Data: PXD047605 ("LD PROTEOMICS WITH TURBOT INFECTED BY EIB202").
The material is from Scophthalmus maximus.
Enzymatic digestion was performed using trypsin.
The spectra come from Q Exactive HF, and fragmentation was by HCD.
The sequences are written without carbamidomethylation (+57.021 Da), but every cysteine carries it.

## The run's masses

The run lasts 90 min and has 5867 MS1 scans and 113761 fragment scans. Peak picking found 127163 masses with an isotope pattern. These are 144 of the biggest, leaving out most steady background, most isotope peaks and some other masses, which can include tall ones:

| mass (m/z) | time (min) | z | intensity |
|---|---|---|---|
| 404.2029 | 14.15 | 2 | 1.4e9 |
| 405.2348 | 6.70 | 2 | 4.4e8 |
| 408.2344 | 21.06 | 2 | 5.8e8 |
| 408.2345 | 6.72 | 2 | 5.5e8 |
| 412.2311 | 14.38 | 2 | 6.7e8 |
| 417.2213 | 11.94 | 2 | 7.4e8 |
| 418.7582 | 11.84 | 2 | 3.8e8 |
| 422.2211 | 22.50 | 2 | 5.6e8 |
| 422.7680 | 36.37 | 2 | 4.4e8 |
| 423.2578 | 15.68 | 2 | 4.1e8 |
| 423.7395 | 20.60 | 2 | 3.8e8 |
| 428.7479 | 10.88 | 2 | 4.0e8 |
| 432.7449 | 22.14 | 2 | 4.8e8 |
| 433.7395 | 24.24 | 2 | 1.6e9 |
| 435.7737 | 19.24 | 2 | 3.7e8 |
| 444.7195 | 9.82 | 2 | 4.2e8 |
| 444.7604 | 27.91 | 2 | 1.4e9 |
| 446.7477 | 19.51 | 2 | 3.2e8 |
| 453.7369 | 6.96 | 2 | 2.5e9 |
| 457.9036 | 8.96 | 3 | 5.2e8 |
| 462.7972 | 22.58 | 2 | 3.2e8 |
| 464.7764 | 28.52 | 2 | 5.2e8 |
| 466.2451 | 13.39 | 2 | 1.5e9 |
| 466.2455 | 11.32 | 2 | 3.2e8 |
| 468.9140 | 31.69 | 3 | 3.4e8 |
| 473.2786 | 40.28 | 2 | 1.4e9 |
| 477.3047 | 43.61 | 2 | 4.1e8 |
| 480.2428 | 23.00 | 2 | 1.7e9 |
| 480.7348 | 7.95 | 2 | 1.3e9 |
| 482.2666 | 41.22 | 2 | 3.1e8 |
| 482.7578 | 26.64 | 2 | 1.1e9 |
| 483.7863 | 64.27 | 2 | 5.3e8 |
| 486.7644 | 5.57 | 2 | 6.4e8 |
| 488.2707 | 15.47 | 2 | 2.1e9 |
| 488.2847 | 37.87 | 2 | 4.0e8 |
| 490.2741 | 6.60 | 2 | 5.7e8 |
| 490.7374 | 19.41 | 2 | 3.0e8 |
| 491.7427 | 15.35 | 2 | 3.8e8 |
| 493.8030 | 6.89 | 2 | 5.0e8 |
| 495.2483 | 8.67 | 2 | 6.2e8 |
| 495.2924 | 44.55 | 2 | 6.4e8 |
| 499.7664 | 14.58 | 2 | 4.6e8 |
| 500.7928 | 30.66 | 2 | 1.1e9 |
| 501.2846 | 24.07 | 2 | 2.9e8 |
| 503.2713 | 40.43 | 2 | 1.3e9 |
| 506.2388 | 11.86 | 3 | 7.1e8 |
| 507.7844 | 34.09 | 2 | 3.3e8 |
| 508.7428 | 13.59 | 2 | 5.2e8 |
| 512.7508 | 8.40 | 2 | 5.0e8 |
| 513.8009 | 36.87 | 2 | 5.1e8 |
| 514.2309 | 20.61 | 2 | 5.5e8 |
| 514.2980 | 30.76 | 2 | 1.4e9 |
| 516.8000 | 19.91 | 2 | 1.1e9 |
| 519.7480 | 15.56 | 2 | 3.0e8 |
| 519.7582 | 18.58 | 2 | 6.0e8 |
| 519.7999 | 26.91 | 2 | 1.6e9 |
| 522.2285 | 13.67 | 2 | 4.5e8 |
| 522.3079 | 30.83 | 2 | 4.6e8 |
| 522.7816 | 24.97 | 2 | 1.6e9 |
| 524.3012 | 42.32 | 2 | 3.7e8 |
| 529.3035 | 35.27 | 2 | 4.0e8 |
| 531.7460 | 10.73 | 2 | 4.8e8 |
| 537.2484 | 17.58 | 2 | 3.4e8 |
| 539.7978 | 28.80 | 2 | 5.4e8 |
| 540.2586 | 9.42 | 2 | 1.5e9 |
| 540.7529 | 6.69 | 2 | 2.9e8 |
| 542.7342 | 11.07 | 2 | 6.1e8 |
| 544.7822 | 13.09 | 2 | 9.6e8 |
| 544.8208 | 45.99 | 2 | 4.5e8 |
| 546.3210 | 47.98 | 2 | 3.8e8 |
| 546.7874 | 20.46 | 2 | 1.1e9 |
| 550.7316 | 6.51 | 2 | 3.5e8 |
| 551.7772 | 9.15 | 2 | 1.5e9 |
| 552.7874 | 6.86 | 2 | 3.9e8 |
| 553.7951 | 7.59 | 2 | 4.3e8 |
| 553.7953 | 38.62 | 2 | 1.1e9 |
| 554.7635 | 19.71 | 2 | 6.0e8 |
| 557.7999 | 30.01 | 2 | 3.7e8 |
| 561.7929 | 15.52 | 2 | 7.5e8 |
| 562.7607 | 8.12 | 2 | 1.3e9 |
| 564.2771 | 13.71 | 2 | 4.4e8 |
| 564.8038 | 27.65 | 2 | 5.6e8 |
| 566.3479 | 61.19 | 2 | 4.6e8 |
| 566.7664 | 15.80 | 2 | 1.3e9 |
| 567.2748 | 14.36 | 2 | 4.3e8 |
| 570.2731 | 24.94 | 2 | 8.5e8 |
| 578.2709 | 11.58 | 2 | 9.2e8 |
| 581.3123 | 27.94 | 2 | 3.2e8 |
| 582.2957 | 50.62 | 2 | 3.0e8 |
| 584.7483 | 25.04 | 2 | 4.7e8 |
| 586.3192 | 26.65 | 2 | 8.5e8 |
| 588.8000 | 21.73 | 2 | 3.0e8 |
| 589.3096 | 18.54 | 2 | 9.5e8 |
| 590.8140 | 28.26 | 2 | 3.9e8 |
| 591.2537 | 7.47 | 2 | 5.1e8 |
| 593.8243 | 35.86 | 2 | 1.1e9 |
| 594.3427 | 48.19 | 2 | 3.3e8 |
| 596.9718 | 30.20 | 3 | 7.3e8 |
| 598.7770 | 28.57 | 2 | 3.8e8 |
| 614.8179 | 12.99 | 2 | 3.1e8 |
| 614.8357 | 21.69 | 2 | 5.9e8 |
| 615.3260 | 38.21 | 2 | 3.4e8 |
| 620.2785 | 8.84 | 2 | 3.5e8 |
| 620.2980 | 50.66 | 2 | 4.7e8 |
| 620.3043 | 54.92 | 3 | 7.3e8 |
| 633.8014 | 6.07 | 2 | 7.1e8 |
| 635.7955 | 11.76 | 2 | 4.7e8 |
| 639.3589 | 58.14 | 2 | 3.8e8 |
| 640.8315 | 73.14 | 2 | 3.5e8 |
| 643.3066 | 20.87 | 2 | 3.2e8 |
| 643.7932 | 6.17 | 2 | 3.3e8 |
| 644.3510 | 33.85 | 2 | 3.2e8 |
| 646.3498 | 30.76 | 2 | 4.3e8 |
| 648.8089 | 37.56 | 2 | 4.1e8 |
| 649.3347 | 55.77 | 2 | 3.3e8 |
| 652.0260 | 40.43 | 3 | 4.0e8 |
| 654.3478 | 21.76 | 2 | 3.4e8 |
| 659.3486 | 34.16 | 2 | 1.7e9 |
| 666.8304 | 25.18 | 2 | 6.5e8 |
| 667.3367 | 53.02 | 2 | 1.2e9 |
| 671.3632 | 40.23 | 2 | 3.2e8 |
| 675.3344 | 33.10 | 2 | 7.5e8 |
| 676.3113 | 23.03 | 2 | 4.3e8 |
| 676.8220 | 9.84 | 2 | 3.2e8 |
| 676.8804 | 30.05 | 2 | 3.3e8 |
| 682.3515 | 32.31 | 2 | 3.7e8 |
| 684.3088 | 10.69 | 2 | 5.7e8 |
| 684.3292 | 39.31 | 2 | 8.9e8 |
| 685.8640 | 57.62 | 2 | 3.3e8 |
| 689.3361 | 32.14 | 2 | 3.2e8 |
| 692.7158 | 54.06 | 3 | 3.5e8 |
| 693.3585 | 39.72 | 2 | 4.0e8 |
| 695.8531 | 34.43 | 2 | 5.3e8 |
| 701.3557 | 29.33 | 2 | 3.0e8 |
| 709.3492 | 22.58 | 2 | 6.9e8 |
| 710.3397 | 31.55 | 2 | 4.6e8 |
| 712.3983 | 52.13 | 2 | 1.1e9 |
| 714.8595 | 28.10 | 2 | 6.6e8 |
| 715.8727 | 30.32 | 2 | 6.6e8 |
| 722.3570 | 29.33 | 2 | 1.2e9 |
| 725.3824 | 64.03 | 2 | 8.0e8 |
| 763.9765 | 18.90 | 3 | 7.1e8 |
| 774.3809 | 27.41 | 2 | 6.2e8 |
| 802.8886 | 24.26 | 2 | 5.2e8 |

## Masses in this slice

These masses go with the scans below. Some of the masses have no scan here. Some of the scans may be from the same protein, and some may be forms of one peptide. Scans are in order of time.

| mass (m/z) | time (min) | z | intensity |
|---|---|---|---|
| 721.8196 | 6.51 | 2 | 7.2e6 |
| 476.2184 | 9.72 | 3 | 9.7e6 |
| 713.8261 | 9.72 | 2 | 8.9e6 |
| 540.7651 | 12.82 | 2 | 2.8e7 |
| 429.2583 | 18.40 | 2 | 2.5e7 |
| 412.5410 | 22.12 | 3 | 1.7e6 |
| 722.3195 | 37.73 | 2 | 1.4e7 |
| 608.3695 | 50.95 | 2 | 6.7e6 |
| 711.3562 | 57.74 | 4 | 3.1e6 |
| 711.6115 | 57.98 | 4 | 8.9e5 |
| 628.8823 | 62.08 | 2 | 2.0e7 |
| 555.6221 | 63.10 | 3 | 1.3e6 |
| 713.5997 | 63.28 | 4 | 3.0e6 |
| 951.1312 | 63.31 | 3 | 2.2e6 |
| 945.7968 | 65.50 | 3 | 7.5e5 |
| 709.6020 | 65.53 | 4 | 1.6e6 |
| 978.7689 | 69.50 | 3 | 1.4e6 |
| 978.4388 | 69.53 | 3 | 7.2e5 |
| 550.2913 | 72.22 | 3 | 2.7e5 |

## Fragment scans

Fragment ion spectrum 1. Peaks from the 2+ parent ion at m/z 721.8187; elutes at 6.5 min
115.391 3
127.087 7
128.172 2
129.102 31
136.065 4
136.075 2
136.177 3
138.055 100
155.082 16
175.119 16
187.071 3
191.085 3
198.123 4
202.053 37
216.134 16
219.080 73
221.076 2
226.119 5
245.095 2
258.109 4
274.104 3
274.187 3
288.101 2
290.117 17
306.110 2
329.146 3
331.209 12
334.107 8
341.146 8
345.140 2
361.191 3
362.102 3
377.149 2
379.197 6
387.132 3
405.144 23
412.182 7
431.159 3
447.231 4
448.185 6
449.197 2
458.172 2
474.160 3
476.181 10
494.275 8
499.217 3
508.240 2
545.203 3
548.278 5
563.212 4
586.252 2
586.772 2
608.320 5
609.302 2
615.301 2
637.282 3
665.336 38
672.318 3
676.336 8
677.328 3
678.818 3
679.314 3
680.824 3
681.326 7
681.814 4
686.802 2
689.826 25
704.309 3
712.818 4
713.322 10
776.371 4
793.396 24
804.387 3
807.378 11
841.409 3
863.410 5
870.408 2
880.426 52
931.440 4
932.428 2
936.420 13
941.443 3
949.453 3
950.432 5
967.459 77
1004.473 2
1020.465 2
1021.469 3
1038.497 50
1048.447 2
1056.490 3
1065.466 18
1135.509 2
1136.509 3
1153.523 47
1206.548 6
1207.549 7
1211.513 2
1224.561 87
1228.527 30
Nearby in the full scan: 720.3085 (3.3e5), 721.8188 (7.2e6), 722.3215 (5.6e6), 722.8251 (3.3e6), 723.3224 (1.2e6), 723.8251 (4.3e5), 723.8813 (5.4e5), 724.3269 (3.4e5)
Annotation: 136.075 is immonium Y, 155.082 is b2-CH4SO, 175.119 is y1, 187.071 is int. AD, 191.085 is a2, 219.080 is b2, 226.119 is b3-CH4SO, 258.109 is int. ADA, 274.104 is int. DAS, 274.187 is y2, 290.117 is b3, 331.209 is y3, 334.107 is int. M[Oxidation]AD, 341.146 is b4-CH4SO, 345.140 is int. ADAS, 377.149 is a4, 387.132 is b4-H2O, 405.144 is b4, 412.182 is b5-CH4SO, 448.185 is a5, 458.172 is b5-H2O, 476.181 is b5, 494.275 is y4, 499.217 is b6-CH4SO, 545.203 is b6-H2O, 563.212 is b6, 608.320 is y5, 665.336 is y6, 689.826 is precursor-CH4SO++, 712.818 is precursor-H2O++, 776.371 is y7-NH3, 793.396 is y7, 880.426 is y8, 949.453 is y9-H2O, 950.432 is y9-NH3, 967.459 is y9, 1021.469 is y10-NH3, 1038.497 is y10, 1135.509 is y11-H2O, 1136.509 is y11-H2O 13C, 1153.523 is y11, 1206.548 is y12-H2O, 1207.549 is y12-H2O 13C, 1224.561 is y12
Putative peptide: AM[Oxidation]ADASSQGNYGVR - very strong, 99%
Source protein: 15-hydroxyprostaglandin dehydrogenase [NAD(+)] (hpgd, A0A2U9BQ77)
Probably mixed in: SKYEEMQTSANR, charge 2, m/z 722.33; its peaks: 216.134 is b2, 379.197 is b3, 447.231 is y4, 508.240 is b4, 548.278 is y5, 637.282 is b5, 676.336 is y6, 807.378 is y7, 936.420 is y8, 1065.466 is y9, 1228.527 is y10

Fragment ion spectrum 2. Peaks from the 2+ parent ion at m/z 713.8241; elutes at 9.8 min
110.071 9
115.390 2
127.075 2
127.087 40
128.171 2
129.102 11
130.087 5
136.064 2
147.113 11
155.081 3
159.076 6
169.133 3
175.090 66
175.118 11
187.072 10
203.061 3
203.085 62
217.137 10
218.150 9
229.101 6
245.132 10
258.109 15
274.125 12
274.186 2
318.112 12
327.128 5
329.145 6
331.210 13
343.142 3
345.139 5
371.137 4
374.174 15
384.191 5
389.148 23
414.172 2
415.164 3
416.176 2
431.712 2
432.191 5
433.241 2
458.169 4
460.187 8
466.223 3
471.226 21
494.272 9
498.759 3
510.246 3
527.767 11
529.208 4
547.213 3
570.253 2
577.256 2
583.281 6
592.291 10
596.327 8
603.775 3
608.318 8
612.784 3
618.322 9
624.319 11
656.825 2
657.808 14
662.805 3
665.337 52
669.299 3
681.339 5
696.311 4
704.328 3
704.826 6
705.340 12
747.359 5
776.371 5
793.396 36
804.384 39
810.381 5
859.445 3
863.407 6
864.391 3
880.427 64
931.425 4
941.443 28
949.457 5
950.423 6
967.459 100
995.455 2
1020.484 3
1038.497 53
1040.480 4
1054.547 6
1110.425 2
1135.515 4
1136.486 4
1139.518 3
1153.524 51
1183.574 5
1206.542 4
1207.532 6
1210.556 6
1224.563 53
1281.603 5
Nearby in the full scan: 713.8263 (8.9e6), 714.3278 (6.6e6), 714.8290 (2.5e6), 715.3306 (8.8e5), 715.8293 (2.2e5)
Against scan 1, this peptide measures about 15.99 Da lighter. Recurring here: that scan's y5, y6, y7, y8, y9, y10, y11 and y12. Moved by the same mass: scan 1's b2 to 203.085, b3 to 274.125, b4 to 389.148, b5 to 460.187, b6 to 547.213.
Annotation: 159.076 is int. AS, 175.090 is a2, 175.118 is y1, 187.072 is int. AD, 203.085 is b2, 258.109 is int. ADA, 274.125 is b3, 274.186 is y2, 318.112 is int. MAD, 331.210 is y3, 345.139 is int. ADAS, 371.137 is b4-H2O, 389.148 is b4, 431.712 is y8-H2O++, 432.191 is a5, 460.187 is b5, 494.272 is y4, 529.208 is b6-H2O, 547.213 is b6, 603.775 is y12-H2O++, 608.318 is y5, 612.784 is y12++, 665.337 is y6, 669.299 is y13-H2O++, 704.826 is precursor-H2O++, 776.371 is y7-NH3, 793.396 is y7, 863.407 is y8-NH3, 880.427 is y8, 949.457 is y9-H2O, 950.423 is y9-NH3, 967.459 is y9, 1020.484 is y10-H2O, 1038.497 is y10, 1135.515 is y11-H2O, 1136.486 is y11-NH3, 1153.524 is y11, 1206.542 is y12-H2O, 1207.532 is y12-NH3, 1224.563 is y12
Putative peptide: AMADASSQGNYGVR - very strong, 99%
Source protein: 15-hydroxyprostaglandin dehydrogenase [NAD(+)] (hpgd, A0A2U9BQ77)
Probably mixed in: LMELHGEGGASGAAK, charge 2, m/z 714.35; its peaks: 147.113 is y1, 218.150 is y2, 245.132 is b2, 374.174 is b3, 433.241 is y5, 618.322 is y8, 624.319 is b5, 681.339 is b6, 747.359 is y9, 804.384 is y10, 810.381 is b7, 941.443 is y11, 1139.518 is b12, 1183.574 is y13, 1210.556 is b13

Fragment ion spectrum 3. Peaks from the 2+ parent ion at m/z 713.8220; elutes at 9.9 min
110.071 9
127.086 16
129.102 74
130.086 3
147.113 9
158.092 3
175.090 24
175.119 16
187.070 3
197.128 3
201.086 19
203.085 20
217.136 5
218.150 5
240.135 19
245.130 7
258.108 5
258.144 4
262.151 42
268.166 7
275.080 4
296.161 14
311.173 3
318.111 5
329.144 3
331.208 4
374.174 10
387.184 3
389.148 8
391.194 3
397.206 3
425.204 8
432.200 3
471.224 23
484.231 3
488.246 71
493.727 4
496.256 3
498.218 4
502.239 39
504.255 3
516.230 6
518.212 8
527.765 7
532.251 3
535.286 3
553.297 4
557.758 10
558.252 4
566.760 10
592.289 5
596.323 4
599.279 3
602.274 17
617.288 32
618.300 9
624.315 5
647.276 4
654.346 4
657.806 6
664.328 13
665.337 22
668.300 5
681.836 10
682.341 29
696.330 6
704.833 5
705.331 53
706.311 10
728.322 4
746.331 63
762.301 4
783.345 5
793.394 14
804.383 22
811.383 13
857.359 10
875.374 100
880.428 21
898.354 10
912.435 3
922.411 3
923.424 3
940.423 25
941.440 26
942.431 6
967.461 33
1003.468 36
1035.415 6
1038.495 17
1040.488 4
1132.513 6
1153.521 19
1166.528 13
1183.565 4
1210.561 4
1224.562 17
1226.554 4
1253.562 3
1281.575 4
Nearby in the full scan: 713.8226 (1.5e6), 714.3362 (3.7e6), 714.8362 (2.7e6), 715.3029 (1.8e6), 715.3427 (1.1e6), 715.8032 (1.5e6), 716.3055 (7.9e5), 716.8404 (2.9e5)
The same precursor as scan 2 and at about the same time. The peaks in common include scan 2's y3, y6, y7, y8, y9, y10, y11 and y12.
Annotation: 158.092 is y1-NH3, 175.090 is a2, 175.119 is y1, 203.085 is b2, 331.208 is y3, 389.148 is b4, 397.206 is y7++, 432.200 is y8-NH3++, 484.231 is y9++, 665.337 is y6, 762.301 is b8, 793.394 is y7, 880.428 is y8, 967.461 is y9, 1038.495 is y10, 1153.521 is y11, 1224.562 is y12
Putative peptide: AMADASSQGNYGVR - very strong, 99%
Source protein: 15-hydroxyprostaglandin dehydrogenase [NAD(+)] (hpgd, A0A2U9BQ77)
Probably mixed in: LMELHGEGGASGAAK, charge 2, m/z 714.35; its peaks: 147.113 is y1, 218.150 is y2, 245.130 is b2, 374.174 is b3, 624.315 is b5, 804.383 is y10, 941.440 is y11, 1183.565 is y13

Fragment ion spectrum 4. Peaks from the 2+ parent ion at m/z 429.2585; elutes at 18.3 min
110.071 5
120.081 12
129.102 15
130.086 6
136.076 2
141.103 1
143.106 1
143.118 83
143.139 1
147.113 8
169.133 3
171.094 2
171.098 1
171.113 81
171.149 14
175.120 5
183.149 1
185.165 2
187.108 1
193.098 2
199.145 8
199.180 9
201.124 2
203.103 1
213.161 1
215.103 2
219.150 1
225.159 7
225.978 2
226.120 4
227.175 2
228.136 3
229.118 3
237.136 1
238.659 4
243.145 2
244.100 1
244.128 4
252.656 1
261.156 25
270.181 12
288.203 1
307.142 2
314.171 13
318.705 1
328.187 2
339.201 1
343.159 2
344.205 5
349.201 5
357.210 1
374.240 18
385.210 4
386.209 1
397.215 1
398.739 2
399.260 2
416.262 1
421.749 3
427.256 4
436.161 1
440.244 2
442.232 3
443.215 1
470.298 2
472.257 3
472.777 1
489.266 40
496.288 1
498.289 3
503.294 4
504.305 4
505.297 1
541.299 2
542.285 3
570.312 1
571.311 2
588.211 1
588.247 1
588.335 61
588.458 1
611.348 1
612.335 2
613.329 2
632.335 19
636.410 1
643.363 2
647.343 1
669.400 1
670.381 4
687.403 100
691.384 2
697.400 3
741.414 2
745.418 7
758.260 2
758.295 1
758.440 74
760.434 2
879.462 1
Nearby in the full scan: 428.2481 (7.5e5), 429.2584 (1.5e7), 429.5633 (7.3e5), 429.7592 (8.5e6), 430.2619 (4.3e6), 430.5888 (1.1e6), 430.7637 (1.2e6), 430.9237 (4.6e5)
Annotation: 129.102 is y1-H2O, 130.086 is y1-NH3, 143.118 is a2, 147.113 is y1, 171.113 is b2, 171.149 is int. VV-CO, 187.108 is int. VD-CO, 199.145 is int. VV, 201.124 is int. DL-CO, 215.103 is int. VD, 228.136 is int. LN, 229.118 is int. DL, 243.145 is y2-H2O, 244.128 is y2-NH3, 261.156 is y2, 270.181 is b3, 314.171 is int. VVD, 328.187 is int. VDL, 343.159 is int. DLN, 344.205 is y6++, 357.210 is y3-NH3, 374.240 is y3, 385.210 is int. AVVD, 427.256 is int. VVDL, 442.232 is int. VDLN, 489.266 is y4, 571.311 is y5-NH3, 588.335 is y5, 670.381 is y6-NH3, 687.403 is y6, 741.414 is y7-NH3, 758.440 is y7
Putative peptide: VAVVDLNK - very strong, 99%
Source protein: 15-hydroxyprostaglandin dehydrogenase [NAD(+)] (hpgd, A0A2U9BQ77)

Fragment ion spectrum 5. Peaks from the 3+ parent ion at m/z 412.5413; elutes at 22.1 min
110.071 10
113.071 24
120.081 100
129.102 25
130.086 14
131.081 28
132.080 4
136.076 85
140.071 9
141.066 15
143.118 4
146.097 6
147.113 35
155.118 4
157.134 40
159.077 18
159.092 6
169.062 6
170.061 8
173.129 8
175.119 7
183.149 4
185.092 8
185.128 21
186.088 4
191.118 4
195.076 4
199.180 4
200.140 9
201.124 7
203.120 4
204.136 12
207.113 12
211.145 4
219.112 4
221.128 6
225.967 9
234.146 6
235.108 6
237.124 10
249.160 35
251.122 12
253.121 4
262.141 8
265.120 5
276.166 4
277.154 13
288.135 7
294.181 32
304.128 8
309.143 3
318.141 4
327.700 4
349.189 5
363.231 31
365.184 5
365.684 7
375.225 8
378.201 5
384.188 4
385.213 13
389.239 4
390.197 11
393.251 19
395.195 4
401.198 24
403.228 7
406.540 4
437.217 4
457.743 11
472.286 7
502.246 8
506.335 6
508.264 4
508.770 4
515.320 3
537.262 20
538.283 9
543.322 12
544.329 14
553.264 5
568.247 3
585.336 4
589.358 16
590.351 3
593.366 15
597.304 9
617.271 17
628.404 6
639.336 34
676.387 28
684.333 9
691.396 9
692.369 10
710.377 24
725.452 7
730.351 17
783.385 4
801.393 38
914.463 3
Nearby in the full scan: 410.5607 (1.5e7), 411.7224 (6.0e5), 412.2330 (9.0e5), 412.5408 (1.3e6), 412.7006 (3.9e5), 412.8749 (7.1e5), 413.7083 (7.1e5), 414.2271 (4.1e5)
Annotation: 110.071 is immonium H, 129.102 is y1-H2O, 130.086 is y1-NH3, 131.081 is a2, 136.076 is immonium Y, 141.066 is b2-H2O, 147.113 is y1, 159.077 is b2, 234.146 is y2, 304.128 is b3-H2O, 309.143 is y5++, 365.184 is y3, 365.684 is y6++, 378.201 is int. TYL, 401.198 is y7++, 406.540 is precursor-H2O+++, 437.217 is int. ALDH, 457.743 is y8++, 502.246 is y4, 617.271 is y5, 730.351 is y6, 783.385 is y7-H2O, 801.393 is y7, 914.463 is y8
Putative peptide: GTYLALDHMSK - very strong, 99%
Source protein: 15-hydroxyprostaglandin dehydrogenase [NAD(+)] (hpgd, A0A2U9BQ77)

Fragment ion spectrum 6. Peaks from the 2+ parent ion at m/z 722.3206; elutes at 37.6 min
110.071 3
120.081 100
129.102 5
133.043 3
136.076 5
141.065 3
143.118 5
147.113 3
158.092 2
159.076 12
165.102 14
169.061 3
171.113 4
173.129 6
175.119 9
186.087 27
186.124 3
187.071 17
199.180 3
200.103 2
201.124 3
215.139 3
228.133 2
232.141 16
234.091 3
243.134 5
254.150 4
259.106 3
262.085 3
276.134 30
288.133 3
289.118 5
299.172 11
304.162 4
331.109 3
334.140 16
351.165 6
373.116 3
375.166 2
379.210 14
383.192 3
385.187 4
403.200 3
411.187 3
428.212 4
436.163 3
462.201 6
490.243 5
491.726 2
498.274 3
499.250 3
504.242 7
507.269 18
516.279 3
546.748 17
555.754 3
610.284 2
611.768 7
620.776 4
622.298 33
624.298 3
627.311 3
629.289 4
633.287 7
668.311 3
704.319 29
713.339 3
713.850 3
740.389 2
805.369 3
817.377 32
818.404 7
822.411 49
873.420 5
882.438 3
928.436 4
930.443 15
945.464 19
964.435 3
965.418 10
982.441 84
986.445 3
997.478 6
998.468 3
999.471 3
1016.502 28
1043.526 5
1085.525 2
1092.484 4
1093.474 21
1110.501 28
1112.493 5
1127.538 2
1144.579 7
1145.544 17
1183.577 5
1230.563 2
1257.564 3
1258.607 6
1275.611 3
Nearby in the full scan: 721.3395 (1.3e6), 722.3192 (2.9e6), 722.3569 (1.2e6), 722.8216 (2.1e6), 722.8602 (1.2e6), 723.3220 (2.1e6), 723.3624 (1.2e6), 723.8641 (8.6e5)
Annotation: 120.081 is immonium F, 133.043 is immonium C(cam), 158.092 is y1-NH3, 159.076 is a2, 169.061 is b2-H2O, 173.129 is int. TV-CO, 175.119 is y1, 187.071 is b2, 201.124 is int. TV, 232.141 is y2, 234.091 is int. CT-CO, 262.085 is int. CT, 276.134 is int. FQ, 334.140 is b3, 379.210 is y3, 403.200 is y7-NH3++, 436.163 is int. FQC, 462.201 is b4, 490.243 is y4-NH3, 491.726 is y8++, 507.269 is y4, 546.748 is y9-H2O++, 555.754 is y9++, 620.776 is y10-NH3++, 622.298 is y5, 629.289 is y10++, 822.411 is y7, 964.435 is y8-H2O, 965.418 is y8-NH3, 982.441 is y8, 1092.484 is y9-H2O, 1093.474 is y9-NH3, 1110.501 is y9, 1257.564 is y10
Putative peptide: DAFQCTVDQFGR - very strong, 99%
Source protein: 15-hydroxyprostaglandin dehydrogenase [NAD(+)] (hpgd, A0A2U9BQ77)
Probably mixed in: ANLEAQIAEAEER, charge 2, m/z 722.36; its peaks: 186.087 is b2, 299.172 is b3, 304.162 is y2, 428.212 is b4, 499.250 is b5, 504.242 is y4, 627.311 is b6, 633.287 is y5, 704.319 is y6, 945.464 is y8, 1016.502 is y9, 1145.544 is y10

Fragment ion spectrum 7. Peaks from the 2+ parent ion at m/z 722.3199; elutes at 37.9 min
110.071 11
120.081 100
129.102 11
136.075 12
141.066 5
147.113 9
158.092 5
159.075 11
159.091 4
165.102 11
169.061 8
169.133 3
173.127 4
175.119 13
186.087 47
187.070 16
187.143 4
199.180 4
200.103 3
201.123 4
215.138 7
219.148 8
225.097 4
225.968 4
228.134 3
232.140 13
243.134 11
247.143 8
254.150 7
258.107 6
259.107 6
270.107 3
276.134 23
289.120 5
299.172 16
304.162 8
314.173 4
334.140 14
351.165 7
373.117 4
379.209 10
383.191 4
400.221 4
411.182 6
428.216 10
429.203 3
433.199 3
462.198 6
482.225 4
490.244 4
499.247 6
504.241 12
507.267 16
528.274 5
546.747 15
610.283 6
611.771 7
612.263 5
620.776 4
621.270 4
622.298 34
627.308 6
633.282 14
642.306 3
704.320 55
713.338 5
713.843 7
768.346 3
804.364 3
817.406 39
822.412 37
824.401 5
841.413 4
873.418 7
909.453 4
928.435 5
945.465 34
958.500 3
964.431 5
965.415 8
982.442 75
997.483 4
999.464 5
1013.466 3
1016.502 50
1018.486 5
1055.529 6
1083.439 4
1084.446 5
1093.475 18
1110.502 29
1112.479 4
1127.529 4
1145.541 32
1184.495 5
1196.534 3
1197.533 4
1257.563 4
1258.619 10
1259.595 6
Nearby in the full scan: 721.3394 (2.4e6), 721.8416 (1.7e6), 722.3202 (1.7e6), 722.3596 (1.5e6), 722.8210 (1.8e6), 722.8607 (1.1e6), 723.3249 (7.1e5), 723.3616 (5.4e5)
The same precursor as scan 6 and at about the same time. Shared peaks include that scan's y2, y3, y4, y5, y7, y8, y9 and y10.
Annotation: 120.081 is immonium F, 158.092 is y1-NH3, 159.075 is a2, 169.061 is b2-H2O, 175.119 is y1, 187.070 is b2, 232.140 is y2, 334.140 is b3, 379.209 is y3, 462.198 is b4, 490.244 is y4-NH3, 507.267 is y4, 546.747 is y9-H2O++, 620.776 is y10-NH3++, 622.298 is y5, 822.412 is y7, 964.431 is y8-H2O, 965.415 is y8-NH3, 982.442 is y8, 1093.475 is y9-NH3, 1110.502 is y9, 1257.563 is y10
Putative peptide: DAFQCTVDQFGR - very strong, 99%
Source protein: 15-hydroxyprostaglandin dehydrogenase [NAD(+)] (hpgd, A0A2U9BQ77)
Probably mixed in: ANLEAQIAEAEER, charge 2, m/z 722.36; its peaks: 186.087 is b2, 299.172 is b3, 304.162 is y2, 428.216 is b4, 504.241 is y4, 627.308 is b6, 633.282 is y5, 704.320 is y6, 817.406 is y7, 945.465 is y8, 1016.502 is y9, 1145.541 is y10

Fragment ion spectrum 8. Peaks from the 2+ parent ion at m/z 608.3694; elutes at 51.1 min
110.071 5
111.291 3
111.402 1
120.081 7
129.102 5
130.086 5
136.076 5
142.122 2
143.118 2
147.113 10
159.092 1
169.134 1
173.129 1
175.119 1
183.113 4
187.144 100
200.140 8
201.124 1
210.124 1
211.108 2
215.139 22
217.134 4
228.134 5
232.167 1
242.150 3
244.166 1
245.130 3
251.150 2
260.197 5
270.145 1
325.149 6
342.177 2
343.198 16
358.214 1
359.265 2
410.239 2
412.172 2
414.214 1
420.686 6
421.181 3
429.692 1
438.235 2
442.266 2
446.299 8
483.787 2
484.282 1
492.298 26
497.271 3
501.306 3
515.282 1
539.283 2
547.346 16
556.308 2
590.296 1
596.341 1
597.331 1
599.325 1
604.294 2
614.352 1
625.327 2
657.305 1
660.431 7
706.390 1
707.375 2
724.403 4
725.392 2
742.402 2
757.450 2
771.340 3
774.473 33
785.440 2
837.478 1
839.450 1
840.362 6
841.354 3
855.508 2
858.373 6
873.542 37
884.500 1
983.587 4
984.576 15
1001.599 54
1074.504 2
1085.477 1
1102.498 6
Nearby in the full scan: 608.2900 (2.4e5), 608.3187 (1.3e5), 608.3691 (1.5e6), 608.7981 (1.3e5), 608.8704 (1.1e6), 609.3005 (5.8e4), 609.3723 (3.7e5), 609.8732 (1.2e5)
Annotation: 129.102 is y1-H2O, 130.086 is y1-NH3, 147.113 is y1, 187.144 is a2, 200.140 is int. QV-CO, 215.139 is b2, 228.134 is int. QV, 242.150 is int. IQ, 260.197 is y2, 342.177 is int. QVN, 343.198 is b3, 359.265 is y3, 442.266 is b4, 446.299 is y4, 492.298 is y9-H2O++, 501.306 is y9++, 539.283 is b5-NH3, 547.346 is y5, 556.308 is b5, 660.431 is y6, 757.450 is y7-NH3, 774.473 is y7, 873.542 is y8, 983.587 is y9-H2O, 984.576 is y9-NH3, 1001.599 is y9
Putative peptide: TIQVNLTSVIK - very strong, 99%
Source protein: 15-hydroxyprostaglandin dehydrogenase [NAD(+)] (hpgd, A0A2U9BQ77)

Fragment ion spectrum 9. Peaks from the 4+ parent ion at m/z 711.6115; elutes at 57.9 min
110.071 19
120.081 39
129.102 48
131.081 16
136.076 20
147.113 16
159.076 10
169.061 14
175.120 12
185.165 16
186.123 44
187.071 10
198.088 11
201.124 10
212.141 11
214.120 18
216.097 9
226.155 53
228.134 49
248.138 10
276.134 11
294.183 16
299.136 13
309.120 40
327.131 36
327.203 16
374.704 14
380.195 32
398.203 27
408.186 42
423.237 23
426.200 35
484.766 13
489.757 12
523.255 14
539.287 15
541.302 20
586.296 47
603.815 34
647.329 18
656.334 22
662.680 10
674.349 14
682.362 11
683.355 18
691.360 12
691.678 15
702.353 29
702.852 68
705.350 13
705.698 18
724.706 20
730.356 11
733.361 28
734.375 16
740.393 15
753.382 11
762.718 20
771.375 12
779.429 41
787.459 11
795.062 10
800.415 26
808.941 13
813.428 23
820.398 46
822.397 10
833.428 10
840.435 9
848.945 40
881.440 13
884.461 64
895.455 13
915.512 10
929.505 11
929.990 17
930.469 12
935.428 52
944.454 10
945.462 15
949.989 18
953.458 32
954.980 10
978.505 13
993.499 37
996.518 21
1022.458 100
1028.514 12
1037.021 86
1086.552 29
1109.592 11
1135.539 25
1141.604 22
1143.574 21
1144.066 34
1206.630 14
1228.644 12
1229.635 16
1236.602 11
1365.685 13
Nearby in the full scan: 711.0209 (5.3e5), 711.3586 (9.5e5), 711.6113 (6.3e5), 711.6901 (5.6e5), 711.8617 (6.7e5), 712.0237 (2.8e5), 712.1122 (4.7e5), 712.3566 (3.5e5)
Annotation: 110.071 is immonium H, 120.081 is immonium F, 129.102 is y1-H2O, 136.076 is immonium Y, 147.113 is y1, 159.076 is a2, 169.061 is b2-H2O, 187.071 is b2, 216.097 is a3, 327.131 is b4-H2O, 327.203 is int. VIN, 426.200 is b5-H2O, 539.287 is b6-H2O, 662.680 is y18+++, 674.349 is y12-H2O++, 683.355 is y12++, 691.678 is y19+++, 724.706 is y20+++, 753.382 is b8-NH3, 762.718 is y21+++, 779.429 is y7, 800.415 is y22+++, 813.428 is y14++, 833.428 is y23+++, 840.435 is y15-NH3++, 848.945 is y15++, 884.461 is y16++, 944.454 is b10, 945.462 is b10 13C, 949.989 is y17++, 993.499 is y18++, 1028.514 is y19-NH3++, 1037.021 is y19++, 1086.552 is y20++, 1141.604 is y10, 1143.574 is y21++, 1144.066 is y21++ 13C, 1228.644 is y11, 1365.685 is y12
Putative peptide: EGGTVINVSSMAAFLHSPHQPVYTATK picked at isotope +1 - strong, 95%
Source protein: 15-hydroxyprostaglandin dehydrogenase [NAD(+)] (hpgd, A0A2U9BQ77)

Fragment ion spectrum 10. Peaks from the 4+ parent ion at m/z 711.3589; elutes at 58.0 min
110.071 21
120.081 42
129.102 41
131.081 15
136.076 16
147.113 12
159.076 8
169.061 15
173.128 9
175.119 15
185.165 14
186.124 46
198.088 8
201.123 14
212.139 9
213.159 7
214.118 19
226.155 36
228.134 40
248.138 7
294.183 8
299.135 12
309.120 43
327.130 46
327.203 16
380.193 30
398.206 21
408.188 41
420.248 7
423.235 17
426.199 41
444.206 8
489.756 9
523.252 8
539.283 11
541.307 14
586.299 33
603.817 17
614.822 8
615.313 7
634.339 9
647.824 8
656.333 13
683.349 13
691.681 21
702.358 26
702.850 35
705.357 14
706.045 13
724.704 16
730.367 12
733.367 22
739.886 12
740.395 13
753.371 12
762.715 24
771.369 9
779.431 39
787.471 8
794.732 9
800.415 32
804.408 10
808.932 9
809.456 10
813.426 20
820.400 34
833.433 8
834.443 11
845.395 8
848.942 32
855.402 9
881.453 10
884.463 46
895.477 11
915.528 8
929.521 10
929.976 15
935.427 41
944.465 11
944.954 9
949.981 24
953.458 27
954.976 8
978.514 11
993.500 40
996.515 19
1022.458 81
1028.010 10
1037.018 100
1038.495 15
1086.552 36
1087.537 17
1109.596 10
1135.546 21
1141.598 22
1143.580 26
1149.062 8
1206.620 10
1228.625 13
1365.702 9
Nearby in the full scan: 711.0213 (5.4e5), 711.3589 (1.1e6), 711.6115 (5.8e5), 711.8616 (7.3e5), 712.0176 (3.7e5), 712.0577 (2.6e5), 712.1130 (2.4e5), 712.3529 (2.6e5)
Annotation: 110.071 is immonium H, 120.081 is immonium F, 129.102 is y1-H2O, 136.076 is immonium Y, 147.113 is y1, 159.076 is a2, 169.061 is b2-H2O, 173.128 is int. TV-CO, 185.165 is int. VI-CO, 186.124 is int. NV-CO, 201.123 is int. TV, 213.159 is int. VI, 214.118 is int. NV, 228.134 is int. IN, 327.130 is b4-H2O, 327.203 is int. VIN, 420.248 is y4, 426.199 is b5-H2O, 444.206 is b5, 539.283 is b6-H2O, 614.822 is y11++, 683.349 is y12++, 691.681 is y19+++, 724.704 is y20+++, 739.886 is y13++, 753.371 is b8-NH3, 762.715 is y21+++, 779.431 is y7, 800.415 is y22+++, 804.408 is y14-H2O++, 813.426 is y14++, 833.433 is y23+++, 848.942 is y15++, 884.463 is y16++, 944.465 is b10, 949.981 is y17++, 993.500 is y18++, 1028.010 is y19-H2O++, 1037.018 is y19++, 1086.552 is y20++, 1141.598 is y10, 1143.580 is y21++, 1228.625 is y11, 1365.702 is y12
Putative peptide: EGGTVINVSSMAAFLHSPHQPVYTATK - very strong, 99%
Source protein: 15-hydroxyprostaglandin dehydrogenase [NAD(+)] (hpgd, A0A2U9BQ77)

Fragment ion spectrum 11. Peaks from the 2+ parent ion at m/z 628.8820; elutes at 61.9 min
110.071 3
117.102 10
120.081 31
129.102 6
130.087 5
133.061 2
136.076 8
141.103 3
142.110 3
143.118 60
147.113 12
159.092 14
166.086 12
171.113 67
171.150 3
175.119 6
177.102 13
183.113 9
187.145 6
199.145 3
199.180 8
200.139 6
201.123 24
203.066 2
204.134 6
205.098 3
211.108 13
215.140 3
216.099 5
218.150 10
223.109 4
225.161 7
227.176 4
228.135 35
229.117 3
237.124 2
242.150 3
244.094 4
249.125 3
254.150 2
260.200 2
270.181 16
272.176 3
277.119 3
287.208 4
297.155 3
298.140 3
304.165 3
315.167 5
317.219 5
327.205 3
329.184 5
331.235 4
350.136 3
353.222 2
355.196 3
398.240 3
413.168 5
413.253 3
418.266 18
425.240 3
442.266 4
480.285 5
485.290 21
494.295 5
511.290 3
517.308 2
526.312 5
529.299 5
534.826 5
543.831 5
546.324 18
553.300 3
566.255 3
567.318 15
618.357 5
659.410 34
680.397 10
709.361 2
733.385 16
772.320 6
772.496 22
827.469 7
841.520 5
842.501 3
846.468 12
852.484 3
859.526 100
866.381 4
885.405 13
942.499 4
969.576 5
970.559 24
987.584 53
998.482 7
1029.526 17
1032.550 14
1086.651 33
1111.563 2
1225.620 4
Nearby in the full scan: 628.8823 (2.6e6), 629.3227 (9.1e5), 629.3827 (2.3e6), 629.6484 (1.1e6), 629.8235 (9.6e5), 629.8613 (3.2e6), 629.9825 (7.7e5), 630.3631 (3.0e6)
Annotation: 129.102 is y1-H2O, 130.087 is y1-NH3, 143.118 is a2, 147.113 is y1, 171.113 is b2, 171.150 is int. VV-CO, 199.145 is int. VV, 200.139 is y2-H2O, 201.123 is y2-NH3, 216.099 is int. QS, 218.150 is y2, 228.135 is int. VQ, 242.150 is int. LQ, 270.181 is b3, 297.155 is int. VQS-H2O, 315.167 is int. VQS, 327.205 is int. VVQ, 329.184 is int. QSL, 331.235 is y3, 398.240 is b4, 418.266 is y4, 442.266 is int. QSLL, 485.290 is y9-H2O++, 494.295 is y9++, 529.299 is y5-NH3, 534.826 is y10-H2O++, 543.831 is y10++, 546.324 is y5, 659.410 is y6, 772.496 is y7, 841.520 is y8-H2O, 842.501 is y8-NH3, 859.526 is y8, 969.576 is y9-H2O, 970.559 is y9-NH3, 987.584 is y9, 1086.651 is y10
Putative peptide: AVVQSLLQSLAK - very strong, 99%
Source protein: 15-hydroxyprostaglandin dehydrogenase [NAD(+)] (hpgd, A0A2U9BQ77)
Probably mixed in: LLWIDTTIAGR, charge 2, m/z 629.86; its peaks: 175.119 is y1, 227.176 is b2, 413.253 is b3, 517.308 is y5, 618.357 is y6, 733.385 is y7, 846.468 is y8, 1032.550 is y9

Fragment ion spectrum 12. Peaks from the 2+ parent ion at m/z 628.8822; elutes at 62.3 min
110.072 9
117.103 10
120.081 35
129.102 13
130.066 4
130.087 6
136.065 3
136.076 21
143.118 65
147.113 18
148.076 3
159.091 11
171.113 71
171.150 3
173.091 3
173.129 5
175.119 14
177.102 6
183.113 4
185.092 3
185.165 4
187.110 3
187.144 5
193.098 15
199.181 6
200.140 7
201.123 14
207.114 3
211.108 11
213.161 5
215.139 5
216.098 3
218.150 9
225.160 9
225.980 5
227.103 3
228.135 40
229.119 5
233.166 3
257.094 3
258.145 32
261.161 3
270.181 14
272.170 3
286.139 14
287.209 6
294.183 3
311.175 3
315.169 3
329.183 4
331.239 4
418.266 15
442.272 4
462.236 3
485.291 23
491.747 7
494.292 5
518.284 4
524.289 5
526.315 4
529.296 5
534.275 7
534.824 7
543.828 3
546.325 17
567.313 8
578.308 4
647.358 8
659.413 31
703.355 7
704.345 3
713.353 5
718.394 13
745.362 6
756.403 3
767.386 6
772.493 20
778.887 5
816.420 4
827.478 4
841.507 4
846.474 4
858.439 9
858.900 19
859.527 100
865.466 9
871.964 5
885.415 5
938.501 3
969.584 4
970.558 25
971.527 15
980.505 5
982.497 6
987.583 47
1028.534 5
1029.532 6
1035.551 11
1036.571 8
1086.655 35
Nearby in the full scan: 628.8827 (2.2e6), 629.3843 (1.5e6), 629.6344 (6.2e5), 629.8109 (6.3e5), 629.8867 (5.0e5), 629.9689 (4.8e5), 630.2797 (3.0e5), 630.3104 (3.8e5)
Same precursor as scan 11 and at about the same time. Shared peaks include scan 11's y5, y6, y7, y8, y9, y9++, y10 and y10++.
Annotation: 129.102 is y1-H2O, 130.087 is y1-NH3, 143.118 is a2, 147.113 is y1, 171.113 is b2, 200.140 is y2-H2O, 201.123 is y2-NH3, 216.098 is int. QS, 218.150 is y2, 228.135 is int. VQ, 270.181 is b3, 315.169 is int. VQS, 329.183 is int. QSL, 418.266 is y4, 485.291 is y9-H2O++, 494.292 is y9++, 529.296 is y5-NH3, 534.824 is y10-H2O++, 543.828 is y10++, 546.325 is y5, 659.413 is y6, 772.493 is y7, 841.507 is y8-H2O, 859.527 is y8, 970.558 is y9-NH3, 987.583 is y9, 1086.655 is y10
Putative peptide: AVVQSLLQSLAK - very strong, 99%
Source protein: 15-hydroxyprostaglandin dehydrogenase [NAD(+)] (hpgd, A0A2U9BQ77)

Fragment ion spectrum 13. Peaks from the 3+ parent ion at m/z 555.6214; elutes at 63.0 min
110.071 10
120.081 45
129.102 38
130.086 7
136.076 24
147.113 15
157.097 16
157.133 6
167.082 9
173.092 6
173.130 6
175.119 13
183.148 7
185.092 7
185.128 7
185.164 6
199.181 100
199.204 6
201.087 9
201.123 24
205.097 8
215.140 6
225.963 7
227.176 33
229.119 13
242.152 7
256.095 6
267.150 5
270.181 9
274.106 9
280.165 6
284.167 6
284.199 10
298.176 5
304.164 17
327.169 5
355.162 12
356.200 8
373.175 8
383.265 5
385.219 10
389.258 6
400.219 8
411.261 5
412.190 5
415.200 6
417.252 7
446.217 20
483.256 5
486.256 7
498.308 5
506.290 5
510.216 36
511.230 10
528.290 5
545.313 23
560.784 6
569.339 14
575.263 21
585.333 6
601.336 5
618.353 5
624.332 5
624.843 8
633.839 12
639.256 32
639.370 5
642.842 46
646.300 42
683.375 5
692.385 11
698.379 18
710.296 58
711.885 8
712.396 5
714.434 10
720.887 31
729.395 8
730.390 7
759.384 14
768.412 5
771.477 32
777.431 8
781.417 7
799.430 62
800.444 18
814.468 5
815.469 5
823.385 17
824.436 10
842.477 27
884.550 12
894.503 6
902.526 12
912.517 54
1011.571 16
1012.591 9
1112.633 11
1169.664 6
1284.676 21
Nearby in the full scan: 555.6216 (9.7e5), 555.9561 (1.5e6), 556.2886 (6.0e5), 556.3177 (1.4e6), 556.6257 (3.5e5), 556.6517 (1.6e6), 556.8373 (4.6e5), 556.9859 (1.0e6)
Annotation: 120.081 is immonium F, 175.119 is y1, 205.097 is b2, 270.181 is int. GVL, 280.165 is int. PSL-H2O, 298.176 is int. PSL, 304.164 is b3, 389.258 is a4, 411.261 is int. PSLI, 412.190 is y7++, 417.252 is b4, 446.217 is y4-CH4SO, 510.216 is y4, 528.290 is b5-NH3, 545.313 is b5, 560.784 is y10++, 575.263 is y5-CH4SO, 639.256 is y5, 646.300 is y6-CH4SO, 710.296 is y6, 729.395 is b7, 759.384 is y14++, 823.385 is y7, 842.477 is b8
Putative peptide: FGVLQPSLIAEGMM[Oxidation]R - weak, 50% or FGVLQPSLIAEGM[Oxidation]MR - weak, 45%
Source protein: 15-hydroxyprostaglandin dehydrogenase [NAD(+)] (hpgd, A0A2U9BQ77)

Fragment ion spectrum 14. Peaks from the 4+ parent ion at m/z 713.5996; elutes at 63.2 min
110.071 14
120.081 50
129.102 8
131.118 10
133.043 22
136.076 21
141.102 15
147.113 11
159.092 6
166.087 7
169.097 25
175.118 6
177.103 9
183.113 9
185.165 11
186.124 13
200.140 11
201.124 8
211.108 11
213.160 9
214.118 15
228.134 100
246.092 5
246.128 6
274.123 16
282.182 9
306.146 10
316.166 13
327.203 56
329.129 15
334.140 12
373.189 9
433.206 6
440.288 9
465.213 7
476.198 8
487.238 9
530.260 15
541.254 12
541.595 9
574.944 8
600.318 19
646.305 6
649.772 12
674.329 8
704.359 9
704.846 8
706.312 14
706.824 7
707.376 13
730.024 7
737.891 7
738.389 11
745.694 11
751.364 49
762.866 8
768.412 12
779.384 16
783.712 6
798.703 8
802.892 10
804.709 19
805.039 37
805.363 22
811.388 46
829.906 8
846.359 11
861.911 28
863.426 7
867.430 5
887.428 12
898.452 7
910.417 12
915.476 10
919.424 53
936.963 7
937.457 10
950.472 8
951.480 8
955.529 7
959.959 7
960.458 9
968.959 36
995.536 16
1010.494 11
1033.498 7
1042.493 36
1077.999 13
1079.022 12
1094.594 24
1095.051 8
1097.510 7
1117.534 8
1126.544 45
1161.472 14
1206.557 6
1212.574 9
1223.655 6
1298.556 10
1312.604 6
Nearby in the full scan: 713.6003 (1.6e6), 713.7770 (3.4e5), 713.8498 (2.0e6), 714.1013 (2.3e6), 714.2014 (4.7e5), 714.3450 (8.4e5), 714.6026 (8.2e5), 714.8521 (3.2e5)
Annotation: 110.071 is immonium H, 120.081 is immonium F, 129.102 is y1-H2O, 133.043 is immonium C(cam), 141.102 is int. PA-CO, 147.113 is y1, 169.097 is int. PA, 185.165 is int. VL-CO, 186.124 is y2-H2O, 200.140 is a2, 211.108 is b2-NH3, 213.160 is int. VL, 214.118 is int. NV, 228.134 is b2, 246.128 is int. LC-CO, 274.123 is int. LC, 316.166 is int. PAF, 327.203 is b3, 329.129 is int. CPA, 334.140 is y3-NH3, 373.189 is int. VLC, 433.206 is int. AFVD, 440.288 is b4, 465.213 is y4, 476.198 is int. CPAF, 487.238 is int. NVLC, 530.260 is int. PAFVD, 541.254 is y14+++, 574.944 is y15+++, 600.318 is b5, 646.305 is y17+++, 649.772 is y11++, 706.312 is y12++, 751.364 is y20+++, 762.866 is y13++, 768.412 is b7, 779.384 is y14-CH4SO++, 804.709 is y21+++, 805.039 is y21+++ 13C, 811.388 is y14++, 829.906 is y15-CH4SO++, 861.911 is y15++, 887.428 is y16-CH4SO++, 898.452 is b8-NH3, 910.417 is y16-H2O++, 915.476 is b8, 919.424 is y16++, 936.963 is y17-CH4SO++, 937.457 is y17-CH4SO++ 13C, 959.959 is y17-H2O++, 960.458 is y17-NH3++, 968.959 is y17++, 1010.494 is y18-CH4SO++, 1033.498 is y18-H2O++, 1042.493 is y18++, 1077.999 is y19++, 1117.534 is y20-H2O++, 1126.544 is y20++, 1161.472 is y10, 1206.557 is y21++, 1298.556 is y11, 1312.604 is y23++
Putative peptide: INVLCPAFVDTPLLHSVEHEDNM[Oxidation]GK - very strong, 99%
Source protein: 15-hydroxyprostaglandin dehydrogenase [NAD(+)] (hpgd, A0A2U9BQ77)

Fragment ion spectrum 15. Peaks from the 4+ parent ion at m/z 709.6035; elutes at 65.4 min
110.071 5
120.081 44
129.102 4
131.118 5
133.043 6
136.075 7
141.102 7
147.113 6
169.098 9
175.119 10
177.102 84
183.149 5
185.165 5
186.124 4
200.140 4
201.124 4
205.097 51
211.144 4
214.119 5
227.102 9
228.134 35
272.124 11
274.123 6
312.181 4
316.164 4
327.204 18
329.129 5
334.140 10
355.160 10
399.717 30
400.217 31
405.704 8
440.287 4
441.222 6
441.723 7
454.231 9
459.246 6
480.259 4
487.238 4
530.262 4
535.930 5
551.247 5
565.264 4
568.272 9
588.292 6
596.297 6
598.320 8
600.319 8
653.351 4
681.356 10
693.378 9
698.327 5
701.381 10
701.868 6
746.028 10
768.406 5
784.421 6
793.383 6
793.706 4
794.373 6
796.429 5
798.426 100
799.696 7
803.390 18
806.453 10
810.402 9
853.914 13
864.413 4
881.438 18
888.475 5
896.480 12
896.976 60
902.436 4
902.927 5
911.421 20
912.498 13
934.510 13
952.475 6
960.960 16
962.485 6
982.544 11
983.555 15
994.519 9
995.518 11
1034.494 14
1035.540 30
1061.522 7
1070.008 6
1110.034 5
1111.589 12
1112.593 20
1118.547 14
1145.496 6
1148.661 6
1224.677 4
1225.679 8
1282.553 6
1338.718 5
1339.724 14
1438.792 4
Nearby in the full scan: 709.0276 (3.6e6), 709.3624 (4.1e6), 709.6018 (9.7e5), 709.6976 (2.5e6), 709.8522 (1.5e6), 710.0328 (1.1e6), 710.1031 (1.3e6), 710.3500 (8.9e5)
Against scan 14, the neutral mass is about 15.98 Da lighter. Shared peaks include that scan's b2, b3, b4, b5, b7 and y1. Shifted by that mass, divided by the ion's charge: that scan's y10 to 1145.496, y11 to 1282.553, y12++ to 698.327, y14++ to 803.390, y14+++ to 535.930.
Annotation: 110.071 is immonium H, 120.081 is immonium F, 129.102 is y1-H2O, 133.043 is immonium C(cam), 147.113 is y1, 186.124 is y2-H2O, 200.140 is a2, 228.134 is b2, 316.164 is int. PAF, 327.204 is b3, 329.129 is int. CPA, 440.287 is b4, 530.262 is int. PAFVD, 535.930 is y14+++, 600.319 is b5, 698.327 is y12++, 746.028 is y20+++, 768.406 is b7, 803.390 is y14++, 853.914 is y15++, 911.421 is y16++, 960.960 is y17++, 994.519 is b18-H2O++, 1034.494 is y18++, 1070.008 is y19++, 1110.034 is y20-NH3++, 1118.547 is y20++, 1145.496 is y10, 1282.553 is y11
Putative peptide: INVLCPAFVDTPLLHSVEHEDNMGK - very strong, 99%
Source protein: 15-hydroxyprostaglandin dehydrogenase [NAD(+)] (hpgd, A0A2U9BQ77)
Probably mixed in: GFEPEGAVNIEAIPLEFHR, charge 3, m/z 709.03; its peaks: 175.119 is y1, 205.097 is b2, 334.140 is b3, 459.246 is y3, 588.292 is y4, 798.426 is y6, 982.544 is y8, 1111.589 is y9, 1224.677 is y10, 1338.718 is y11

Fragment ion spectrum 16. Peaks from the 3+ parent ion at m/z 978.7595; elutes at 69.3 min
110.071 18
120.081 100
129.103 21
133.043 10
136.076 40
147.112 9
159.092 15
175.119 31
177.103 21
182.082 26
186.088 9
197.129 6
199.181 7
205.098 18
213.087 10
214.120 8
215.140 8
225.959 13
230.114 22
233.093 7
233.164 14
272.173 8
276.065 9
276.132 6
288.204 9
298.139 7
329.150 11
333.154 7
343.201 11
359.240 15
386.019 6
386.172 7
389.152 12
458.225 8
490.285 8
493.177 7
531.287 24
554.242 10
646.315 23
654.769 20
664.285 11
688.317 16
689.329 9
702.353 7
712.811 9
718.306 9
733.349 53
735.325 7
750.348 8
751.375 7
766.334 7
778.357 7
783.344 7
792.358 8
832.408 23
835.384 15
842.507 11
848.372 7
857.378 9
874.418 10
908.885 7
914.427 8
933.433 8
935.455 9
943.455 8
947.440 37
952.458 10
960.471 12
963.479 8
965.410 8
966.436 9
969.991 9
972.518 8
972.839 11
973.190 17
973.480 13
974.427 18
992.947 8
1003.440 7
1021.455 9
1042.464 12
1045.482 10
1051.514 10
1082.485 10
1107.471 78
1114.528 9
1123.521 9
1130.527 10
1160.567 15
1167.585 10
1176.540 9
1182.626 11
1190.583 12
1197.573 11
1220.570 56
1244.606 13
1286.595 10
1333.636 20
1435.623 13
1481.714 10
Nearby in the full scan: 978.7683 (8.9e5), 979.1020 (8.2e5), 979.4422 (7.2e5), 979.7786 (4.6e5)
Annotation: 120.081 is immonium F, 133.043 is immonium C(cam), 175.119 is y1, 177.103 is int. FG-CO, 205.098 is int. FG, 213.087 is b2-NH3, 230.114 is b2, 276.065 is int. N[Deamidated]C, 288.204 is y2, 343.201 is b3, 359.240 is y3, 389.152 is int. LCD, 458.225 is b4, 531.287 is y5, 554.242 is y10++, 646.315 is y6, 688.317 is b6, 733.349 is y7, 832.408 is y8, 835.384 is b7, 947.440 is y9, 1003.440 is b9-H2O, 1021.455 is b9, 1107.471 is y10, 1220.570 is y11, 1333.636 is y12
Putative peptide: TQLDTEFGEGN[Deamidated]CTFILCDVSDGDALR - weak, 60% or TQLDTEFGEGNCTFILCDVSDGDALR picked at isotope +1 - very weak, 30%
Source protein: 15-hydroxyprostaglandin dehydrogenase [NAD(+)] (hpgd, A0A2U9BQ77)

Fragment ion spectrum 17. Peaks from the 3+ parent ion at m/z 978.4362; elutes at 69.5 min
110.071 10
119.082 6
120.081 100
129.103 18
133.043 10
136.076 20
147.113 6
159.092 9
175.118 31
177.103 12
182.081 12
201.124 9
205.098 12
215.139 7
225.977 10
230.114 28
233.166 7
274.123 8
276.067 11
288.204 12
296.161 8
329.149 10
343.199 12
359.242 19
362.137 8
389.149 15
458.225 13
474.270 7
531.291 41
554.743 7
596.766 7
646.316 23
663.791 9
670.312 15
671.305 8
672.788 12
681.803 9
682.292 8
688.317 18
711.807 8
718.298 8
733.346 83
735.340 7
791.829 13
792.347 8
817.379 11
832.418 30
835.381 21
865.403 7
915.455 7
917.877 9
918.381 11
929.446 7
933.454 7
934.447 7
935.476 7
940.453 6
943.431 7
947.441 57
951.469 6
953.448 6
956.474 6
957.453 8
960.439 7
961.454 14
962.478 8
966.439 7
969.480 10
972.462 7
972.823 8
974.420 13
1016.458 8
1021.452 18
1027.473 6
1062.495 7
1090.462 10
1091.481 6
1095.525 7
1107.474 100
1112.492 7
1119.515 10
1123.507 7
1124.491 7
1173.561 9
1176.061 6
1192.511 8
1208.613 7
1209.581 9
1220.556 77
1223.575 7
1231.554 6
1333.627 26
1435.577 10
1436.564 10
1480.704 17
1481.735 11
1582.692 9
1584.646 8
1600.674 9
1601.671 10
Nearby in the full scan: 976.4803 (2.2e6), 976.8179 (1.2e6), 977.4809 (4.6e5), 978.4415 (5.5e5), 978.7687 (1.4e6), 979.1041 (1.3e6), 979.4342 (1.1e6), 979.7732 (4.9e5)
Annotation: 120.081 is immonium F, 133.043 is immonium C(cam), 175.118 is y1, 177.103 is int. FG-CO, 205.098 is int. FG, 230.114 is b2, 274.123 is int. LC, 276.067 is int. CD, 288.204 is y2, 343.199 is b3, 359.242 is y3, 389.149 is int. LCD, 458.225 is b4, 474.270 is y4, 531.291 is y5, 646.316 is y6, 670.312 is b6-H2O, 688.317 is b6, 733.346 is y7, 817.379 is b7-H2O, 832.418 is y8, 835.381 is b7, 929.446 is y9-H2O, 947.441 is y9, 1021.452 is b9, 1090.462 is y10-NH3, 1107.474 is y10, 1123.507 is y20++, 1192.511 is b11, 1220.556 is y11, 1333.627 is y12, 1435.577 is b13-H2O, 1436.564 is b13-NH3, 1480.704 is y13, 1600.674 is b14, 1601.671 is b14 13C
Putative peptide: TQLDTEFGEGNCTFILCDVSDGDALR - very strong, 99%
Source protein: 15-hydroxyprostaglandin dehydrogenase [NAD(+)] (hpgd, A0A2U9BQ77)

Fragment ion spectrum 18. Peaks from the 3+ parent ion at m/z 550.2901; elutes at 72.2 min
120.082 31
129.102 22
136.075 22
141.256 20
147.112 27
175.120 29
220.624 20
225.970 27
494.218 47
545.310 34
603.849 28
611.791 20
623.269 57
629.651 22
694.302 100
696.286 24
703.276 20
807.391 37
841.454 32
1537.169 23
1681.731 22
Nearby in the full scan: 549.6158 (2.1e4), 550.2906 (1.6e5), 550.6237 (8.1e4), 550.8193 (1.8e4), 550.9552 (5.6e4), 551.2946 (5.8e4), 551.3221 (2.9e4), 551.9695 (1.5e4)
Annotation: 120.082 is immonium F, 175.120 is y1, 494.218 is y4, 545.310 is b5, 623.269 is y5, 694.302 is y6, 807.391 is y7
Putative peptide: FGVLQPSLIAEGMMR - strong, 90%
Source protein: 15-hydroxyprostaglandin dehydrogenase [NAD(+)] (hpgd, A0A2U9BQ77)

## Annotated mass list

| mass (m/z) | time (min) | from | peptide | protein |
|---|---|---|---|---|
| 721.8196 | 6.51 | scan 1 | AM[Oxidation]ADASSQGNYGVR | hpgd |
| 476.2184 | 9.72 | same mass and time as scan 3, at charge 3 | AMADASSQGNYGVR | hpgd |
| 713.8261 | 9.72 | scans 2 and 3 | AMADASSQGNYGVR | hpgd |
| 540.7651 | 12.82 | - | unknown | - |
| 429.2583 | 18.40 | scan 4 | VAVVDLNK | hpgd |
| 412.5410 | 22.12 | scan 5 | GTYLALDHMSK | hpgd |
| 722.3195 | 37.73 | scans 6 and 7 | DAFQCTVDQFGR | hpgd |
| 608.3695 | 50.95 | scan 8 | TIQVNLTSVIK | hpgd |
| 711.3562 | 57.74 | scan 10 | EGGTVINVSSMAAFLHSPHQPVYTATK | hpgd |
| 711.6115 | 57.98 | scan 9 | EGGTVINVSSMAAFLHSPHQPVYTATK picked at isotope +1 | hpgd |
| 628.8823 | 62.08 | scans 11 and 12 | AVVQSLLQSLAK | hpgd |
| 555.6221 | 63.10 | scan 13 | FGVLQPSLIAEGMM[Oxidation]R (site uncertain) | hpgd |
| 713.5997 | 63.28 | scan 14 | INVLCPAFVDTPLLHSVEHEDNM[Oxidation]GK | hpgd |
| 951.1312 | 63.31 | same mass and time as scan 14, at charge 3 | INVLCPAFVDTPLLHSVEHEDNM[Oxidation]GK | hpgd |
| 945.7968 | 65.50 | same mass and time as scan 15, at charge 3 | INVLCPAFVDTPLLHSVEHEDNMGK | hpgd |
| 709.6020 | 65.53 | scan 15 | INVLCPAFVDTPLLHSVEHEDNMGK | hpgd |
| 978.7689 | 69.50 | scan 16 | TQLDTEFGEGN[Deamidated]CTFILCDVSDGDALR (uncertain) | hpgd |
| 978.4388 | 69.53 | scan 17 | TQLDTEFGEGNCTFILCDVSDGDALR | hpgd |
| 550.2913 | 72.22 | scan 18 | FGVLQPSLIAEGMMR | hpgd |

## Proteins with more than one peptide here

- Scans 1, 2, 3, 4, 5, 6, 7, 8, 9, 10, 11, 12, 13, 14, 15, 16, 17 and 18: 10 peptides of 15-hydroxyprostaglandin dehydrogenase [NAD(+)] (hpgd, A0A2U9BQ77). These scans cover residues 20-39, 47-84, 103-124, 129-155, 164-202 and 217-231 of its 261 residues.